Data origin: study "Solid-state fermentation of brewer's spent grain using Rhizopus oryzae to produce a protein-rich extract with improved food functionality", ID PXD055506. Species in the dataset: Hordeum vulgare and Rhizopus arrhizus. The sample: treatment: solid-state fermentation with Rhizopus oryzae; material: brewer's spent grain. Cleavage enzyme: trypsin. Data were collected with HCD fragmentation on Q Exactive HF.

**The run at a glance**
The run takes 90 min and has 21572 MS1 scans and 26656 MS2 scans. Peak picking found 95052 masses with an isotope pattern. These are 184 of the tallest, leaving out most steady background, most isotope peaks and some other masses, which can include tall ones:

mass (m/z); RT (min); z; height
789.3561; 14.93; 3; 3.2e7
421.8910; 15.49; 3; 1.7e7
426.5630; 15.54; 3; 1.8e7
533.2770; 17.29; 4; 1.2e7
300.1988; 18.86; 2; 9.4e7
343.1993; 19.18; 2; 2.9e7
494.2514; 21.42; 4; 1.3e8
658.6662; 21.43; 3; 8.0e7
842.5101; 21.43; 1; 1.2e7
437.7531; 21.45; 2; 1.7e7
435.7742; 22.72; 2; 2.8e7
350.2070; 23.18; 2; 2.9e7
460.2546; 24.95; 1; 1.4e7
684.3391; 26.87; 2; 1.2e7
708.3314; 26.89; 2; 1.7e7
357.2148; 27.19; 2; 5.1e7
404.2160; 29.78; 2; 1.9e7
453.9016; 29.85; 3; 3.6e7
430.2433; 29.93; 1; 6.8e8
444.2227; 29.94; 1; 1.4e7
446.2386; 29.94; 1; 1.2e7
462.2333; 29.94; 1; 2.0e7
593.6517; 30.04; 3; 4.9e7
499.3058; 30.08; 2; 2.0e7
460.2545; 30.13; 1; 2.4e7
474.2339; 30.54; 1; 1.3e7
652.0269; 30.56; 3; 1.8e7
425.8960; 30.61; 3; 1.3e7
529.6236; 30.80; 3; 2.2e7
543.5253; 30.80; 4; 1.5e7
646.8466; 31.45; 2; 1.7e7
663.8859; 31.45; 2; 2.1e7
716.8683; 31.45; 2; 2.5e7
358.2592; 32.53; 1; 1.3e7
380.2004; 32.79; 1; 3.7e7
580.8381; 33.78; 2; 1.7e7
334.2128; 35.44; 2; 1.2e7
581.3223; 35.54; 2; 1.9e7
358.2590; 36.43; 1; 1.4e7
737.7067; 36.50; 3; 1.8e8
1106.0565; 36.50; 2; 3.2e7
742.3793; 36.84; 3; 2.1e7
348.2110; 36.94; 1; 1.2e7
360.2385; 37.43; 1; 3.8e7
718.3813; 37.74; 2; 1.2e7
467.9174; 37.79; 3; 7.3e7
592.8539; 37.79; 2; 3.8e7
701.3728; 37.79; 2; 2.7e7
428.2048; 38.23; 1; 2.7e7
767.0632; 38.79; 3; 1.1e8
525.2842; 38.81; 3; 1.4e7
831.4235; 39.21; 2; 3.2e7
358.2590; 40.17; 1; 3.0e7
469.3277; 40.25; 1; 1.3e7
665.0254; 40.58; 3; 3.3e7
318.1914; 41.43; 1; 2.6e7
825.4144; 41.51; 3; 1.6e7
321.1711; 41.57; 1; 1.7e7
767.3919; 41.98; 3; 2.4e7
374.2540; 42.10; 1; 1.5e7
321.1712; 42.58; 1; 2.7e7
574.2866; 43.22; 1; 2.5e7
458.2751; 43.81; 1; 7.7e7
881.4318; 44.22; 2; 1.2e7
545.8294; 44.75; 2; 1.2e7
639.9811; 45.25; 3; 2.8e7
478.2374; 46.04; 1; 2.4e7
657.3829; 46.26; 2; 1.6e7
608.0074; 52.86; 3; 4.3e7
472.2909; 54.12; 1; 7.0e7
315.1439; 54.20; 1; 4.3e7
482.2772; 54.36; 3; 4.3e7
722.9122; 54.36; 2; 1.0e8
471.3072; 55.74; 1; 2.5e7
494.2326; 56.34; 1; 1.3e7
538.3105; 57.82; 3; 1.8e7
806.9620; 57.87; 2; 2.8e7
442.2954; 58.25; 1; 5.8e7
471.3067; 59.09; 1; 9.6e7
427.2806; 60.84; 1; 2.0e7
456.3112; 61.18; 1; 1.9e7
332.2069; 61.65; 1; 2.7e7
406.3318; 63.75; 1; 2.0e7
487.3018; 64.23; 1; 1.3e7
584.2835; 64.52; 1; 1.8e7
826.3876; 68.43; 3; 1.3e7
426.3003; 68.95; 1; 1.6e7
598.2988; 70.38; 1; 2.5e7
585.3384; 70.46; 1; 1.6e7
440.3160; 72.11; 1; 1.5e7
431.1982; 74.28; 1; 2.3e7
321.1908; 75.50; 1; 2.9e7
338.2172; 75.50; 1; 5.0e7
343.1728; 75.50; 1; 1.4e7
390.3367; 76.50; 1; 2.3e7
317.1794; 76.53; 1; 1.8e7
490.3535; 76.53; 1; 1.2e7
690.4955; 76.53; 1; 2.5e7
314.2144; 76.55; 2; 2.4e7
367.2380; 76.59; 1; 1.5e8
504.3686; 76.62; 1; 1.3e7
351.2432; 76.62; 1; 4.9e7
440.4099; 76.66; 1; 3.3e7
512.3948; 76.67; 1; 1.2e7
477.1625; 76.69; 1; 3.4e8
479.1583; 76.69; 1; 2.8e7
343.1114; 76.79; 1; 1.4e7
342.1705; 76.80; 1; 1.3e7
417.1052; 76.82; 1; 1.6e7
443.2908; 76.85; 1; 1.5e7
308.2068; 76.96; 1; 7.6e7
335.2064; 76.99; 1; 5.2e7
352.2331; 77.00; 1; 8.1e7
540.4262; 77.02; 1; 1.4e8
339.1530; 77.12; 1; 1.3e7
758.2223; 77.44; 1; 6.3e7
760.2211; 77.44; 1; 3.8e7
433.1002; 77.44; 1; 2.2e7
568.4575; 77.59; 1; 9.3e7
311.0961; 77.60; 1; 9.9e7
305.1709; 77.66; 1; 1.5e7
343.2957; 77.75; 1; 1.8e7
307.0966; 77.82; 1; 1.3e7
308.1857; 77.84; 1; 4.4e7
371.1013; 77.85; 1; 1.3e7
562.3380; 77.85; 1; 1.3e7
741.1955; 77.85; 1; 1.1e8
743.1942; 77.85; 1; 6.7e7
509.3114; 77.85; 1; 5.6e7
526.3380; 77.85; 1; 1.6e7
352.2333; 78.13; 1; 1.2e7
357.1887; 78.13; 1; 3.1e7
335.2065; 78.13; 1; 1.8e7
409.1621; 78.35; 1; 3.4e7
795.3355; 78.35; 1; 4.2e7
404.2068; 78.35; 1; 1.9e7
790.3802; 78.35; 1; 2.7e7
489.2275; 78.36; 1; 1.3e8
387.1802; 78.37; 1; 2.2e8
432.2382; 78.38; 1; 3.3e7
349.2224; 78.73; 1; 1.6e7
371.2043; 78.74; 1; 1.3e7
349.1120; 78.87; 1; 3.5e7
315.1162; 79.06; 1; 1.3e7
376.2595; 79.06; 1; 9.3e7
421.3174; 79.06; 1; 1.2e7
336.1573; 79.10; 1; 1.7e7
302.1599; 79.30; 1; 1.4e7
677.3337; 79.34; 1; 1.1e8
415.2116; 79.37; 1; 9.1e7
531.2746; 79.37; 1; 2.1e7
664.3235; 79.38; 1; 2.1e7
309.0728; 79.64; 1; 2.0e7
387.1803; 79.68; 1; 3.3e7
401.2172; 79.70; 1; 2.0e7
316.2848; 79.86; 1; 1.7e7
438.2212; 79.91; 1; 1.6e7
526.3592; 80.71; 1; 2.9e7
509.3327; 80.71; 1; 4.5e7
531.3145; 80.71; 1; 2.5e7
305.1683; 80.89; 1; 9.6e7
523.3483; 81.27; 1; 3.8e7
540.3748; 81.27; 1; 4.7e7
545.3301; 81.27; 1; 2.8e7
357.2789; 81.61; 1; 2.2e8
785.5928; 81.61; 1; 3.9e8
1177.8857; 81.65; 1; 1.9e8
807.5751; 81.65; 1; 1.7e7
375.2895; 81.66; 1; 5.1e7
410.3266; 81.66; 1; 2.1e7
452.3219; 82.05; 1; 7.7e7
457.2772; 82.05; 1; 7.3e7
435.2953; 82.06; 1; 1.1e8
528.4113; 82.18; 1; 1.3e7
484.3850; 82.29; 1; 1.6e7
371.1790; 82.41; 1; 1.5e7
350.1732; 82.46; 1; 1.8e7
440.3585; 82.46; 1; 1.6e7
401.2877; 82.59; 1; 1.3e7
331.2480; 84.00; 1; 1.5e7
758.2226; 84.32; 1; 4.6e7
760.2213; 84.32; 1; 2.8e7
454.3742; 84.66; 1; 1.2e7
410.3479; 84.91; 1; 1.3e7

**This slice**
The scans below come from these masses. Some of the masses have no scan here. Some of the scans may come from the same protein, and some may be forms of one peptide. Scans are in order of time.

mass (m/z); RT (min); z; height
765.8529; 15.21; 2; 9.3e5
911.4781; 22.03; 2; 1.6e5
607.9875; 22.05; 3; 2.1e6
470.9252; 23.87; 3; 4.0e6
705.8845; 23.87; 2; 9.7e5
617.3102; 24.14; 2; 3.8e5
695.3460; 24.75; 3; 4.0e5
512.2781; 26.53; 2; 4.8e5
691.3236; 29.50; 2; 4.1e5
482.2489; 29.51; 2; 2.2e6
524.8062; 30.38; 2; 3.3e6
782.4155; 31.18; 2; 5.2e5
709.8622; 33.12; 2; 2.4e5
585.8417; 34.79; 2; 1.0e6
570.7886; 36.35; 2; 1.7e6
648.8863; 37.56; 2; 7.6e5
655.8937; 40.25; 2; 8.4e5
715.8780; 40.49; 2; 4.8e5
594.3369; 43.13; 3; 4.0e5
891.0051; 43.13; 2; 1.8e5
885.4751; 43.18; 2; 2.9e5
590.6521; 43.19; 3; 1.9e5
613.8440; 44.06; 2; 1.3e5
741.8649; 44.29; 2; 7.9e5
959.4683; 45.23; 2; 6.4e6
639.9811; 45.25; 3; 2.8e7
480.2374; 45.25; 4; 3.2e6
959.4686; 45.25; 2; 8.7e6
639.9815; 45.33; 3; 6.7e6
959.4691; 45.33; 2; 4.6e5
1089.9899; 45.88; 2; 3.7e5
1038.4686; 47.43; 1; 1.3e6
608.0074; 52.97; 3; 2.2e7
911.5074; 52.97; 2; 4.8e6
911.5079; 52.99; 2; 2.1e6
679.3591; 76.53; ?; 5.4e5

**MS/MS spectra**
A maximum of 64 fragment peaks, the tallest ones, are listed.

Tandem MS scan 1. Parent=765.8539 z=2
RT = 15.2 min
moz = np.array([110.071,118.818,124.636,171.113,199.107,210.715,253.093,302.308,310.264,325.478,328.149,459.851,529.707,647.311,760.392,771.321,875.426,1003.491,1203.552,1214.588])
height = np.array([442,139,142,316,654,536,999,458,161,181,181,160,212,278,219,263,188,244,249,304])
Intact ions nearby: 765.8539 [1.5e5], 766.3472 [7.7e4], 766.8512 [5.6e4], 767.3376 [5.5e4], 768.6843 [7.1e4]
Identified fragments: y6 (647.311), y7 (760.392), y8 (875.426), y9 (1003.491), y11 (1203.552), b2 (199.107), b3 (328.149), b7 (771.321), a2 (171.113)
First choice: TPEAEQDINNNTGK
Confidence: 90%
Other possibilities: n/a
Source protein: AB hydrolase-1 domain-containing protein (G6F51_003737, A0A9P6YGZ9)

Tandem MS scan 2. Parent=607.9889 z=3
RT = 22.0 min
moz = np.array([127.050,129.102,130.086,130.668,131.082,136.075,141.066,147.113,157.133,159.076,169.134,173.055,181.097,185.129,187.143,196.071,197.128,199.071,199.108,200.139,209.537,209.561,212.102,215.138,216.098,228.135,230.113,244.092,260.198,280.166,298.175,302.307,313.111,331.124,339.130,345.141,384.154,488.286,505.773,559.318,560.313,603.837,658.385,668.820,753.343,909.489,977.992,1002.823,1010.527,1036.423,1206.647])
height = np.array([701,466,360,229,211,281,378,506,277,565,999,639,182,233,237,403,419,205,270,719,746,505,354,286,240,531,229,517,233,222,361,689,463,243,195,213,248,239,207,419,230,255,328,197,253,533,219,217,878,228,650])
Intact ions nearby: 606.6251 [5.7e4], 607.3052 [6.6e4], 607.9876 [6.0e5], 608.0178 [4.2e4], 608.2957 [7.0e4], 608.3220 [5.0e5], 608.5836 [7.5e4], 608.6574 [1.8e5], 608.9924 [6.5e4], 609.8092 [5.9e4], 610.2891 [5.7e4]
Identified fragments: y1 (147.113), y2 (260.198), y4 (488.286), y5 (559.318), y5++ (280.166), y6 (658.385), y9 (909.489), y10 (1010.527), y10++ (505.773), y12 (1206.647), y12++ (603.837), b2 (173.055), b3 (244.092), b4 (331.124), y1-H2O (129.102), y1-NH3 (130.086), b4-H2O (313.111), b5-H2O (384.154), a3 (216.098), internal ASA-H2O (212.102), internal ASA (230.113), internal TPV (298.175), internal DASA (345.141)
First choice: GDASALTPVTGGHVANNIK
Confidence: 99%
Other possibilities: n/a
Source protein: Yeast cell wall synthesis Kre9/Knh1-like N-terminal domain-containing protein (G6F51_000589, A0A9P6YPG7)

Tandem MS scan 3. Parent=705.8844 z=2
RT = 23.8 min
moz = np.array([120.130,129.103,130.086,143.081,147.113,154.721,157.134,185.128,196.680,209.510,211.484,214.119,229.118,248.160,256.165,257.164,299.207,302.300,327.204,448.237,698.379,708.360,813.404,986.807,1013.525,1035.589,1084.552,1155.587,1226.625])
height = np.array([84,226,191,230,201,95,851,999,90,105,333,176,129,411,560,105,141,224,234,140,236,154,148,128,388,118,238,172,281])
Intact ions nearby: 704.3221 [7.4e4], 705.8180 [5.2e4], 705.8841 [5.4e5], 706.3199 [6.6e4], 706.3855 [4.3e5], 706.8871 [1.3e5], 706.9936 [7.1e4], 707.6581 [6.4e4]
Identified fragments: y1 (147.113), y2 (248.160), y4 (448.237), y6 (698.379), y7 (813.404), y9 (1013.525), y10 (1084.552), y11 (1155.587), y12 (1226.625), b2 (185.128), b3 (256.165), b4 (327.204), y1-H2O (129.103), y1-NH3 (130.086), a2 (157.134), a4 (299.207), internal AA (143.081), internal AAA (214.119), internal ID (229.118)
First choice: ALAAASIDHLAETK
Confidence: 99%
Other possibilities: n/a
Source protein: CipC protein (G6F51_004274, A0A9P7CDF4)

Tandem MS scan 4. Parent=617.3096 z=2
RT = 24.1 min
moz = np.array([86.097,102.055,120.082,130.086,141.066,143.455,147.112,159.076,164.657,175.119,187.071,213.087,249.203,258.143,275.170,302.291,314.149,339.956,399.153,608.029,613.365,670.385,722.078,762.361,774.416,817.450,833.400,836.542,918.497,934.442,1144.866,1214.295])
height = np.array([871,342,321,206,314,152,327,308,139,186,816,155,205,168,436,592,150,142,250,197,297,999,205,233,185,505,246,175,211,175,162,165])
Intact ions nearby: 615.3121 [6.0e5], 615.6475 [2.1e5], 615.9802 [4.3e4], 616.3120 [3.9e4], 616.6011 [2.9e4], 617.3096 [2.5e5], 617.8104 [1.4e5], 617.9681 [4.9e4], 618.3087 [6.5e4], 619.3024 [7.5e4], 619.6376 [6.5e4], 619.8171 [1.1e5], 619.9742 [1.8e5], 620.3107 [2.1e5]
Identified fragments: y1 (147.112), y3 (275.170), y7 (613.365), y8 (670.385), y9 (817.450), y10 (918.497), b2 (187.071), y1-NH3 (130.086), y3-NH3 (258.143), b4-H2O (399.153), a2 (159.076), immonium E (102.055), immonium F (120.082)
First choice: ADETFGPAAVGAK
Confidence: 99%
Other possibilities: n/a
Source protein: Protoheme IX farnesyltransferase, mitochondrial (G6F51_002438, A0A9P6YK01)

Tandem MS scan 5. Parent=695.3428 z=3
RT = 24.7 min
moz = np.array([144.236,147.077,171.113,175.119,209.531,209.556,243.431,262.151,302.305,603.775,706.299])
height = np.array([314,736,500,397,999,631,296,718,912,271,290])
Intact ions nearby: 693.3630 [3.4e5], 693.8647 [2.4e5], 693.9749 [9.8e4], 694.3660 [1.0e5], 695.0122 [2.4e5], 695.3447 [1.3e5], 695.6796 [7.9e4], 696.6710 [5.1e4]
Identified fragments: y1 (175.119), y2 (262.151), y7 (706.299), b2 (171.113)
First choice: LGASVVVNDLGGSAHGQGSDSR isolated at M+1
Confidence: 50%
Other possibilities: LGASVVVN[Deamidated]DLGGSAHGQGSDSR (10%)
Deamidation and a 13C precursor both add about 1 Da.
Source protein: Protoheme IX farnesyltransferase, mitochondrial (G6F51_002438, A0A9P6YK01), if the peptide is right

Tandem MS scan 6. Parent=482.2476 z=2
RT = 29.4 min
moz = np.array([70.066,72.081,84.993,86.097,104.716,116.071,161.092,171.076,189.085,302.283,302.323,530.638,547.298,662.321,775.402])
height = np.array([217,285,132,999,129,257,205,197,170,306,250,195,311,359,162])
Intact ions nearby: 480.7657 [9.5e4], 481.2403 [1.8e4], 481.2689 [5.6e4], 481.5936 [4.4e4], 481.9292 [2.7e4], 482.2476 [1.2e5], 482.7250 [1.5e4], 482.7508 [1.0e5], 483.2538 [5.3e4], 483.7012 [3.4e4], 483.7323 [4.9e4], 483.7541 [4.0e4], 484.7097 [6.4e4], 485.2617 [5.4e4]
Identified fragments: y4 (547.298), y5 (662.321), y6 (775.402), b2 (189.085), b2-H2O (171.076), a2 (161.092), immonium V (72.081), immonium L/I (86.097)
First choice: STLDSWVR
Confidence: 90%
Other possibilities: n/a
Source protein: ATP synthase subunit 4 (G6F64_000566, A0A9P6XJX4)

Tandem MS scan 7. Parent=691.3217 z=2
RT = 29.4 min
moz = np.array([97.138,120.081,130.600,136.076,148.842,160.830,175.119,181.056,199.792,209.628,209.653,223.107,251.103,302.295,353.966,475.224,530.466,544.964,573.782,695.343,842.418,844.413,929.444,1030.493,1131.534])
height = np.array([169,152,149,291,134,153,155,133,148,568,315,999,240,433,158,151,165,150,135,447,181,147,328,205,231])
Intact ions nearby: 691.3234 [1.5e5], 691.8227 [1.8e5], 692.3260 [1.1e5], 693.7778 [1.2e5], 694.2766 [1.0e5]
Identified fragments: y1 (175.119), y6 (695.343), y7 (842.418), y8 (929.444), y9 (1030.493), y10 (1131.534), b2 (251.103), a2 (223.107), immonium F (120.081), immonium Y (136.076)
First choice: SYTTSFGTTFNR
Confidence: 99%
Other possibilities: n/a
Source protein: Trehalase (G6F64_001470, A0A9P6XIW1)

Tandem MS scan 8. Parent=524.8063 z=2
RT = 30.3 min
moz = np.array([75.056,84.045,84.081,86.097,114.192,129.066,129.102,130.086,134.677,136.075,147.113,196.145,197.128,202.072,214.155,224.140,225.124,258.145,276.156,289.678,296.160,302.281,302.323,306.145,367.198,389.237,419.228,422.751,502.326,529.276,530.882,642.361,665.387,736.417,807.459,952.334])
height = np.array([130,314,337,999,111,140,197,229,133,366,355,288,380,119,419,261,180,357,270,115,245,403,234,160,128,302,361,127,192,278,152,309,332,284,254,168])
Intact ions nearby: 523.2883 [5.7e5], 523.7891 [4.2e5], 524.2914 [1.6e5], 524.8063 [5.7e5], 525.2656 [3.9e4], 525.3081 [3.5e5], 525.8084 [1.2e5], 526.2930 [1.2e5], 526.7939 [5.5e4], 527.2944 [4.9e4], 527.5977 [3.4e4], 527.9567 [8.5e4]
Identified fragments: y1 (147.113), y2 (276.156), y3 (389.237), y4 (502.326), y5 (665.387), y6 (736.417), y7 (807.459), y1-H2O (129.102), y1-NH3 (130.086), y2-H2O (258.145), b2-H2O (224.140), b2-NH3 (225.124), b3-NH3 (296.160), b4-NH3 (367.198), b5-H2O (529.276), b6-H2O (642.361), a2 (214.155), internal AAY (306.145), internal LAAY (419.228), immonium E-H2O (84.045), immonium K-NH3 (84.081), immonium L/I (86.097), immonium Y (136.075)
First choice: QLAAYLIEK
Confidence: 99%
Other possibilities: n/a
Source protein: ATP synthase subunit 4 (G6F64_000566, A0A9P6XJX4)

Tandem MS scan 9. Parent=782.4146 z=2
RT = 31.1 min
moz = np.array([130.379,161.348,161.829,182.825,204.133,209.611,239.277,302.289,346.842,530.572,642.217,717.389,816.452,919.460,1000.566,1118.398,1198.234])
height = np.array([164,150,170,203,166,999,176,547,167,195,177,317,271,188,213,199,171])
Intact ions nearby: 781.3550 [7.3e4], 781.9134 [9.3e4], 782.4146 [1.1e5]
Identified fragments: y2 (204.133), y9 (717.389), y10 (816.452), y12 (1000.566)
First choice: YDGQVAIVTGAGGGLGK isolated at M+1
Confidence: 90%
Other possibilities: n/a
Source protein: Protoheme IX farnesyltransferase, mitochondrial (G6F51_002438, A0A9P6YK01)

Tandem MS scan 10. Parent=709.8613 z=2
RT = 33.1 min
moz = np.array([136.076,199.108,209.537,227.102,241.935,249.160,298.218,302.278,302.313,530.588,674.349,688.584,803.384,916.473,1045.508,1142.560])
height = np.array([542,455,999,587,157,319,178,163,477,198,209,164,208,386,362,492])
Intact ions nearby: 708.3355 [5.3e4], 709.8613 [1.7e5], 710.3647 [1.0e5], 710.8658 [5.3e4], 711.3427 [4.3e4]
Identified fragments: y6 (674.349), y7 (803.384), y8 (916.473), y9 (1045.508), y10 (1142.560), a2 (249.160), internal PE-CO (199.108), internal PE (227.102), immonium Y (136.076)
First choice: LYPELEEEGIAR
Confidence: 90%
Other possibilities: n/a
Source protein: Isoleucine--tRNA ligase, cytoplasmic (G6F64_005755, A0A9P7BSH5)

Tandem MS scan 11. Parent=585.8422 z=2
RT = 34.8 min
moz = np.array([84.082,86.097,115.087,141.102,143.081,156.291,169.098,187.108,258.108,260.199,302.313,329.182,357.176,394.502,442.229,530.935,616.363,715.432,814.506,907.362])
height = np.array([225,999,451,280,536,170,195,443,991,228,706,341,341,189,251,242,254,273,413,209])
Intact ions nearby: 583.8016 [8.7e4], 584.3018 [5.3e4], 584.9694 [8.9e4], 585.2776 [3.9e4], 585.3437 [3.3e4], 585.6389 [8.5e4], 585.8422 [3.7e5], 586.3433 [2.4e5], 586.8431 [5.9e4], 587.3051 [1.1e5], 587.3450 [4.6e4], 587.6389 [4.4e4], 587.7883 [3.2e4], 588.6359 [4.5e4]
Identified fragments: y2 (260.199), y5 (616.363), y6 (715.432), y7 (814.506), b2 (143.081), b3 (258.108), b4 (357.176), a2 (115.087), a4 (329.182), internal VVNE (442.229), immonium K-NH3 (84.082), immonium L/I (86.097)
First choice: AADVVVNEILK
Confidence: 99%
Other possibilities: n/a
Source protein: Protoheme IX farnesyltransferase, mitochondrial (G6F51_002438, A0A9P6YK01)

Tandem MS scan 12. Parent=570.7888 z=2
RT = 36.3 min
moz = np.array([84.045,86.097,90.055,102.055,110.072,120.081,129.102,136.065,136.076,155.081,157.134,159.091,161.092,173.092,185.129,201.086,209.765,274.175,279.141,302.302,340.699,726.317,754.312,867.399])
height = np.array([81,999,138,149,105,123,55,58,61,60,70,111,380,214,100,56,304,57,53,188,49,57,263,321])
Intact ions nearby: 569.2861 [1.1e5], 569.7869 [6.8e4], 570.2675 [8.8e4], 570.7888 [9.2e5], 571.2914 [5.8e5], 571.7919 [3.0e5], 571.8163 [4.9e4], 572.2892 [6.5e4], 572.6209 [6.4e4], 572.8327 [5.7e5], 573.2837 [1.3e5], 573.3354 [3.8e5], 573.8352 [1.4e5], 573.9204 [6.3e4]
Identified fragments: y1 (90.055), y2 (161.092), y3 (274.175), b2 (201.086), b6 (754.312), b7 (867.399), a2 (173.092), a6 (726.317), internal LA-CO (157.134), internal LA (185.129), immonium E-H2O (84.045), immonium L/I (86.097), immonium E (102.055), immonium H (110.072), immonium W (159.091)
First choice: AEWTHELLAA
Confidence: 99%
Other possibilities: n/a
Source protein: CipC protein (G6F51_004274, A0A9P7CDF4)

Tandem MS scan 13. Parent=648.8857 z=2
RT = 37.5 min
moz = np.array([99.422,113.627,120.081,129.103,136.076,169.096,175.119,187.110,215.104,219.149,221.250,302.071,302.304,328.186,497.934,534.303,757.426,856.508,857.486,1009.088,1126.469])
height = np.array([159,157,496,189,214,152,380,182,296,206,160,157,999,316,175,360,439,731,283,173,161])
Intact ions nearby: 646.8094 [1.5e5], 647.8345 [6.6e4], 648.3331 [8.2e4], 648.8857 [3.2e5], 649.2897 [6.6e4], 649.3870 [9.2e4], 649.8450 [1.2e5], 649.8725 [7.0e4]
Identified fragments: y1 (175.119), y7 (757.426), y8 (856.508), b2 (215.104), b3 (328.186), a2 (187.110)
First choice: VDIIVNNAGILR
Confidence: 90%
Other possibilities: n/a
Source protein: Protoheme IX farnesyltransferase, mitochondrial (G6F51_002438, A0A9P6YK01)

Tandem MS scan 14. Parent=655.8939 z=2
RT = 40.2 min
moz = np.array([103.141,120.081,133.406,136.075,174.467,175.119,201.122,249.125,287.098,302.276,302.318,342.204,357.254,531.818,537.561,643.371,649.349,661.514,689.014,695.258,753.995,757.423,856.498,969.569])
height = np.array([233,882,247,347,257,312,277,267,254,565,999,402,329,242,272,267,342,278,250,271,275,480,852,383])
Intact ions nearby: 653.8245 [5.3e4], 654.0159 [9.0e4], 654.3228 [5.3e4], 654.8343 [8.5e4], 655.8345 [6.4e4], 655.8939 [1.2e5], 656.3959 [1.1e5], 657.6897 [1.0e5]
Identified fragments: y1 (175.119), y7 (757.423), y8 (856.498), y9 (969.569), b3 (342.204), a2 (201.122)
First choice: IDIIVNNAGILR
Confidence: 90%
Other possibilities: n/a
Source protein: Protoheme IX farnesyltransferase, mitochondrial (G6F51_002438, A0A9P6YK01)

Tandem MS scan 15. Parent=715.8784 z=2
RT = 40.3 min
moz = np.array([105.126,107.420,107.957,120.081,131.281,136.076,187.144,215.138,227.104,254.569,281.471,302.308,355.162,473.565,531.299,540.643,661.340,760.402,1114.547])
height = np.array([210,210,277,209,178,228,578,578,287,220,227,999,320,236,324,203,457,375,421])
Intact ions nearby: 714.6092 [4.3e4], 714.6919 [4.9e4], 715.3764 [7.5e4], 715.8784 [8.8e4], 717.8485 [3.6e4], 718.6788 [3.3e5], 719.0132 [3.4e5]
Identified fragments: y6 (661.340), y7 (760.402), y10 (1114.547), b2 (215.138), a2 (187.144), internal PEQ (355.162)
First choice: TLTPEQVASAWAR isolated at M+1
Confidence: 90%
Other possibilities: n/a
Source protein: Protoheme IX farnesyltransferase, mitochondrial (G6F51_002438, A0A9P6YK01)

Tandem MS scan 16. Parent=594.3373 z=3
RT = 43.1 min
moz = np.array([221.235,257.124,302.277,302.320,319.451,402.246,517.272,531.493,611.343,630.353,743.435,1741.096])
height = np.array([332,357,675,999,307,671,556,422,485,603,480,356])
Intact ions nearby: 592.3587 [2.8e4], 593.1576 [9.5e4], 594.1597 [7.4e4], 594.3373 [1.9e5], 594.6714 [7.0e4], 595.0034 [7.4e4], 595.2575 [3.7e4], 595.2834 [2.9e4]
Identified fragments: y3 (402.246), y4 (517.272), y5 (630.353), y6 (743.435), b5 (611.343), internal QQ (257.124)
First choice: IQQQILDQAILDVQR
Confidence: 90%
Other possibilities: n/a
Source protein: ATP synthase subunit 4 (G6F64_000566, A0A9P6XJX4)

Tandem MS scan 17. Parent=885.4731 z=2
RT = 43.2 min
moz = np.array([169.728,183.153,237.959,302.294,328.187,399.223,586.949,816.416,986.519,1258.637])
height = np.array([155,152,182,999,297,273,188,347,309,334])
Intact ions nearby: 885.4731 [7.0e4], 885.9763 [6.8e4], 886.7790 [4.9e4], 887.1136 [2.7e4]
Identified fragments: y7 (816.416), y9 (986.519), y12 (1258.637), b3 (328.187), b4 (399.223)
First choice: DVIAISNAAVELNPTSR
Confidence: 90%
Other possibilities: n/a
Source protein: Protoheme IX farnesyltransferase, mitochondrial (G6F51_002438, A0A9P6YK01)

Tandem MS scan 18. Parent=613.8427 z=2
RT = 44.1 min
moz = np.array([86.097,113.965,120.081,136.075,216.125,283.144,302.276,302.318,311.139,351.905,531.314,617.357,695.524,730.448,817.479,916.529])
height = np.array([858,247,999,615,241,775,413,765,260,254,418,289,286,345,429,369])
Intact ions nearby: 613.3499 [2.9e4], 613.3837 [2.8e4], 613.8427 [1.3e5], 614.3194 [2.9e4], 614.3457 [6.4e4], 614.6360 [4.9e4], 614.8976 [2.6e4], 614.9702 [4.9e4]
Identified fragments: y5 (617.357), y6 (730.448), y7 (817.479), y8 (916.529), b2 (311.139), a2 (283.144), immonium L/I (86.097), immonium F (120.081), immonium Y (136.075)
First choice: YFVSILETVR
Confidence: 90%
Other possibilities: n/a
Source protein: Probable glutamate--tRNA ligase, cytoplasmic (G6F51_009198, A0A9P7C7U6)

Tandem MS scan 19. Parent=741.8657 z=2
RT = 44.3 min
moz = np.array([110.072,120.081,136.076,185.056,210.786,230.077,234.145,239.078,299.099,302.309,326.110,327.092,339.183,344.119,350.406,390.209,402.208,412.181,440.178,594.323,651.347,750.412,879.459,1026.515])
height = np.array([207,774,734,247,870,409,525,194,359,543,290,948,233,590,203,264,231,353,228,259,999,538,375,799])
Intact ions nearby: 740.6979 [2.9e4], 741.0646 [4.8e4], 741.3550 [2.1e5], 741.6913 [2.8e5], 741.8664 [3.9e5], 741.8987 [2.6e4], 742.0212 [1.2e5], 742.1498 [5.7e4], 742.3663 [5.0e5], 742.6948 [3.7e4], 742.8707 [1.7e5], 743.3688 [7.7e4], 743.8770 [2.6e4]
Identified fragments: y2 (234.145), y6 (594.323), y7 (651.347), y8 (750.412), y9 (879.459), y10 (1026.515), b2 (230.077), b4 (344.119), b4-H2O (326.110), b4-NH3 (327.092), b5-NH3 (440.178), immonium F (120.081)
First choice: DNGGIFEVGGGFVSK
Confidence: 99%
Other possibilities: n/a
Source protein: Protoheme IX farnesyltransferase, mitochondrial (G6F51_002438, A0A9P6YK01)

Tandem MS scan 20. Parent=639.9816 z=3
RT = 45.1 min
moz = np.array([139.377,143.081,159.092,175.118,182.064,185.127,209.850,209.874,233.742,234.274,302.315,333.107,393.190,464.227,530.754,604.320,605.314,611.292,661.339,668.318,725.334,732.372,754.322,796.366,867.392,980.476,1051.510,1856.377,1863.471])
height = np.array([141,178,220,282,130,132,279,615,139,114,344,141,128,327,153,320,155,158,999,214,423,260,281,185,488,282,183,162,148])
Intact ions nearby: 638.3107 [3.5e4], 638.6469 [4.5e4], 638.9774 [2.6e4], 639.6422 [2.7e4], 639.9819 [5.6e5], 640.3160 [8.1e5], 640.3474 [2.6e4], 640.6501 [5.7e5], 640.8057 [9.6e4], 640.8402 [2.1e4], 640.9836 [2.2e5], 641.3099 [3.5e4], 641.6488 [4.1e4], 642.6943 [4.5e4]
Identified fragments: y1 (175.118), y3 (393.190), y4 (464.227), y5 (611.292), y6 (668.318), y7 (725.334), y8 (796.366), b6 (754.322), b7 (867.392), b8 (980.476), b9 (1051.510), y6-CH4SO (604.320), y7-CH4SO (661.339), y8-CH4SO (732.372), internal AA (143.081), internal LA (185.127), immonium W (159.092)
First choice: AEWTHELLAAAGGFAAM[Oxidation]R
Confidence: 99%
Other possibilities: n/a
Source protein: CipC protein (G6F51_004274, A0A9P7CDF4)

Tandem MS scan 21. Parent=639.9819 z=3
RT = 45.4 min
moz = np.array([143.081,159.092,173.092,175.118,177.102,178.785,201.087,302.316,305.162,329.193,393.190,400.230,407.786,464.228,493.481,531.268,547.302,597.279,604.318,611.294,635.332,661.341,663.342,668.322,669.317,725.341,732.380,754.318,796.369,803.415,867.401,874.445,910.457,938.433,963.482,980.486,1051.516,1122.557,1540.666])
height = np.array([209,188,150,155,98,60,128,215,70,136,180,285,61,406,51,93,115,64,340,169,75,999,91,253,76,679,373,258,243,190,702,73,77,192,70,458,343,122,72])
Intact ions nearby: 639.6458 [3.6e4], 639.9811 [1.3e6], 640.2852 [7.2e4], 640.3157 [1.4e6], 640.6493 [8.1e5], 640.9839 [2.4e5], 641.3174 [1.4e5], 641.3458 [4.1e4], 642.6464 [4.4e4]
The same precursor as scan 20 and at about the same time. Recurring here: scan 20's b9, y1, y3, y4, y5, y6, y7 and y8.
Identified fragments: y1 (175.118), y3 (393.190), y4 (464.228), y5 (611.294), y6 (668.322), y7 (725.341), y8 (796.369), y10 (938.433), b2 (201.087), b6 (754.318), b7 (867.401), b8 (980.486), b9 (1051.516), b10 (1122.557), y3-CH4SO (329.193), y4-CH4SO (400.230), y5-CH4SO (547.302), y6-CH4SO (604.318), y7-CH4SO (661.341), y8-CH4SO (732.380), y9-CH4SO (803.415), a2 (173.092), internal AA (143.081), immonium W (159.092)
First choice: AEWTHELLAAAGGFAAM[Oxidation]R
Confidence: 99%
Other possibilities: n/a
Source protein: CipC protein (G6F51_004274, A0A9P7CDF4)

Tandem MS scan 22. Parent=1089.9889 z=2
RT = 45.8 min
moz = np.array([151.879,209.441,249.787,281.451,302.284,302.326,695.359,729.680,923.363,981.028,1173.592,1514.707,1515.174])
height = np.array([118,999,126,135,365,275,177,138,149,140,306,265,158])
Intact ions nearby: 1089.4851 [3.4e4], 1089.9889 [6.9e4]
Identified fragments: y7 (695.359), y11 (1173.592), y14 (1514.707)
First choice: GFGESDAPEDPAFYGFGTVSK isolated at M+1
Confidence: 60%
Other possibilities: n/a
Source protein: AB hydrolase-1 domain-containing protein (G6F51_003737, A0A9P6YGZ9), if the peptide is right

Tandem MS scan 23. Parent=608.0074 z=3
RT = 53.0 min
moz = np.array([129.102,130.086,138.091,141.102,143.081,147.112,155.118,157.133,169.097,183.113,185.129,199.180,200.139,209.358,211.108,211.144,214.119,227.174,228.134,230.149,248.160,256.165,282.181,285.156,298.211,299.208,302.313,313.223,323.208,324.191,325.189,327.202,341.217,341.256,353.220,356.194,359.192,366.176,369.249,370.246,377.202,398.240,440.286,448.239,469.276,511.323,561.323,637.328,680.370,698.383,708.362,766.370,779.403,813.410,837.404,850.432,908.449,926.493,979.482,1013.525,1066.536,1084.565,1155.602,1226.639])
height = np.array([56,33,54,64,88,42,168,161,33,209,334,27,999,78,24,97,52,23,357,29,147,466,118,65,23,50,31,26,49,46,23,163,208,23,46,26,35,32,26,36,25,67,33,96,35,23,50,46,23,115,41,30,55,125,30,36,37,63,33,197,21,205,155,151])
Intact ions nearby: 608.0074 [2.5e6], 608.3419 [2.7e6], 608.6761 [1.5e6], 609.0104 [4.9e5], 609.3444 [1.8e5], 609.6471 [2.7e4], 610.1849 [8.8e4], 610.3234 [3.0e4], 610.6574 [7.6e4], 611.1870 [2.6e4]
Against scan 3, this peptide measures about 411.25 Da heavier. Recurring here: scan 3's y2, y4, y6, y7, y9, y10, y11 and y12.
Identified fragments: y1 (147.112), y2 (248.160), y3 (377.202), y4 (448.239), y5 (561.323), y6 (698.383), y7 (813.410), y8 (926.493), y9 (1013.525), y10 (1084.565), y11 (1155.602), y12 (1226.639), b2 (228.134), b3 (341.217), y1-H2O (129.102), y1-NH3 (130.086), y2-H2O (230.149), y3-H2O (359.192), y6-H2O (680.370), b2-NH3 (211.108), b3-H2O (323.208), b3-NH3 (324.191), a2 (200.139), a3 (313.223), internal AA (143.081), internal LA-CO (157.133), internal LA (185.129), internal LL-CO (199.180), internal AAA (214.119), internal LL (227.174), internal LAA (256.165), internal LLA (298.211), internal AALA (327.202), internal IDH (366.176), internal LLAA (369.249)
First choice: NLLAALAAASIDHLAETK
Confidence: 99%
Other possibilities: n/a
Source protein: CipC protein (G6F51_004274, A0A9P7CDF4)

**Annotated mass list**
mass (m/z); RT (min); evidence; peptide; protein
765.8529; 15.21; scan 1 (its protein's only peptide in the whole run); TPEAEQDINNNTGK; AB hydrolase-1 domain-containing protein (A0A9P6YGZ9) (rests on one peptide)
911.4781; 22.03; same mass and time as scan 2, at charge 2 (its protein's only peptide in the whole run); GDASALTPVTGGHVANNIK; Yeast cell wall synthesis Kre9/Knh1-like N-terminal domain-containing protein (A0A9P6YPG7) (rests on one peptide)
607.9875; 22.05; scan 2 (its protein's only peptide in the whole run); GDASALTPVTGGHVANNIK; Yeast cell wall synthesis Kre9/Knh1-like N-terminal domain-containing protein (A0A9P6YPG7) (rests on one peptide)
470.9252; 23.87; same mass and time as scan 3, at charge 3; ALAAASIDHLAETK; CipC protein (A0A9P7CDF4)
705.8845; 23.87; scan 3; ALAAASIDHLAETK; CipC protein (A0A9P7CDF4)
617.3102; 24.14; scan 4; ADETFGPAAVGAK; Protoheme IX farnesyltransferase, mitochondrial (A0A9P6YK01)
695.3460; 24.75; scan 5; LGASVVVNDLGGSAHGQGSDSR isolated at M+1 (only a guess); Protoheme IX farnesyltransferase, mitochondrial (A0A9P6YK01), if the peptide is right
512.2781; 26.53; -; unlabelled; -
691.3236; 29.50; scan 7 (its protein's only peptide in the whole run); SYTTSFGTTFNR; Trehalase (A0A9P6XIW1) (rests on one peptide)
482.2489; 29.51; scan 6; STLDSWVR; ATP synthase subunit 4 (A0A9P6XJX4)
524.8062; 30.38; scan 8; QLAAYLIEK; ATP synthase subunit 4 (A0A9P6XJX4)
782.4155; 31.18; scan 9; YDGQVAIVTGAGGGLGK isolated at M+1; Protoheme IX farnesyltransferase, mitochondrial (A0A9P6YK01)
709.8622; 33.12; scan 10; LYPELEEEGIAR; Isoleucine--tRNA ligase, cytoplasmic (A0A9P7BSH5)
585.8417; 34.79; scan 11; AADVVVNEILK; Protoheme IX farnesyltransferase, mitochondrial (A0A9P6YK01)
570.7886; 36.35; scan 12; AEWTHELLAA; CipC protein (A0A9P7CDF4)
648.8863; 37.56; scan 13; VDIIVNNAGILR; Protoheme IX farnesyltransferase, mitochondrial (A0A9P6YK01)
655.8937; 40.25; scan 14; IDIIVNNAGILR; Protoheme IX farnesyltransferase, mitochondrial (A0A9P6YK01)
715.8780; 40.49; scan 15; TLTPEQVASAWAR isolated at M+1; Protoheme IX farnesyltransferase, mitochondrial (A0A9P6YK01)
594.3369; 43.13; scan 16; IQQQILDQAILDVQR; ATP synthase subunit 4 (A0A9P6XJX4)
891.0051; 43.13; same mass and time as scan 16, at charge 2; IQQQILDQAILDVQR; ATP synthase subunit 4 (A0A9P6XJX4)
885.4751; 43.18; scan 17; DVIAISNAAVELNPTSR; Protoheme IX farnesyltransferase, mitochondrial (A0A9P6YK01)
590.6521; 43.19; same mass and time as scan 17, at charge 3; DVIAISNAAVELNPTSR; Protoheme IX farnesyltransferase, mitochondrial (A0A9P6YK01)
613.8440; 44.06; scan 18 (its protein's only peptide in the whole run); YFVSILETVR; Probable glutamate--tRNA ligase, cytoplasmic (A0A9P7C7U6) (rests on one peptide)
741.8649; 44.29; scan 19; DNGGIFEVGGGFVSK; Protoheme IX farnesyltransferase, mitochondrial (A0A9P6YK01)
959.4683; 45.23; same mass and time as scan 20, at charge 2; AEWTHELLAAAGGFAAM[Oxidation]R; CipC protein (A0A9P7CDF4)
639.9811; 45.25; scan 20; AEWTHELLAAAGGFAAM[Oxidation]R; CipC protein (A0A9P7CDF4)
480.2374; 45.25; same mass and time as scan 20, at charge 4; AEWTHELLAAAGGFAAM[Oxidation]R; CipC protein (A0A9P7CDF4)
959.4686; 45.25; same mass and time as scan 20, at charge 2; AEWTHELLAAAGGFAAM[Oxidation]R; CipC protein (A0A9P7CDF4)
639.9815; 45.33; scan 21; AEWTHELLAAAGGFAAM[Oxidation]R; CipC protein (A0A9P7CDF4)
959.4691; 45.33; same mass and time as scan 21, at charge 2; AEWTHELLAAAGGFAAM[Oxidation]R; CipC protein (A0A9P7CDF4)
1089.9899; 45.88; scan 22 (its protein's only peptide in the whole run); GFGESDAPEDPAFYGFGTVSK isolated at M+1 (uncertain); AB hydrolase-1 domain-containing protein (A0A9P6YGZ9), if the peptide is right (rests on one peptide)
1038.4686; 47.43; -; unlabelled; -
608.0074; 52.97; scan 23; NLLAALAAASIDHLAETK; CipC protein (A0A9P7CDF4)
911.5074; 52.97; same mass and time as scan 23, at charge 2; NLLAALAAASIDHLAETK; CipC protein (A0A9P7CDF4)
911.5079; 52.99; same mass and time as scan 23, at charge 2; NLLAALAAASIDHLAETK; CipC protein (A0A9P7CDF4)
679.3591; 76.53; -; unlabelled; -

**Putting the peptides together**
- Scans 3, 12, 20, 21 and 23: 4 peptides of CipC protein (G6F51_004274, A0A9P7CDF4). These scans cover residues 18-35 and 57-74 of its 104 residues.
- Scans 4, 9, 11, 13, 14, 15, 17 and 19: 8 peptides of Protoheme IX farnesyltransferase, mitochondrial (G6F51_002438, A0A9P6YK01). These scans cover residues 54-64, 93-104, 232-246, 259-271, 314-330, 400-411, 569-581 and 892-908 of its 1264 residues. Scan 5 may belong here too.
- Scans 6, 8 and 16: 3 peptides of ATP synthase subunit 4 (G6F64_000566, A0A9P6XJX4). These scans cover residues 186-193, 205-213 and 223-237 of its 242 residues.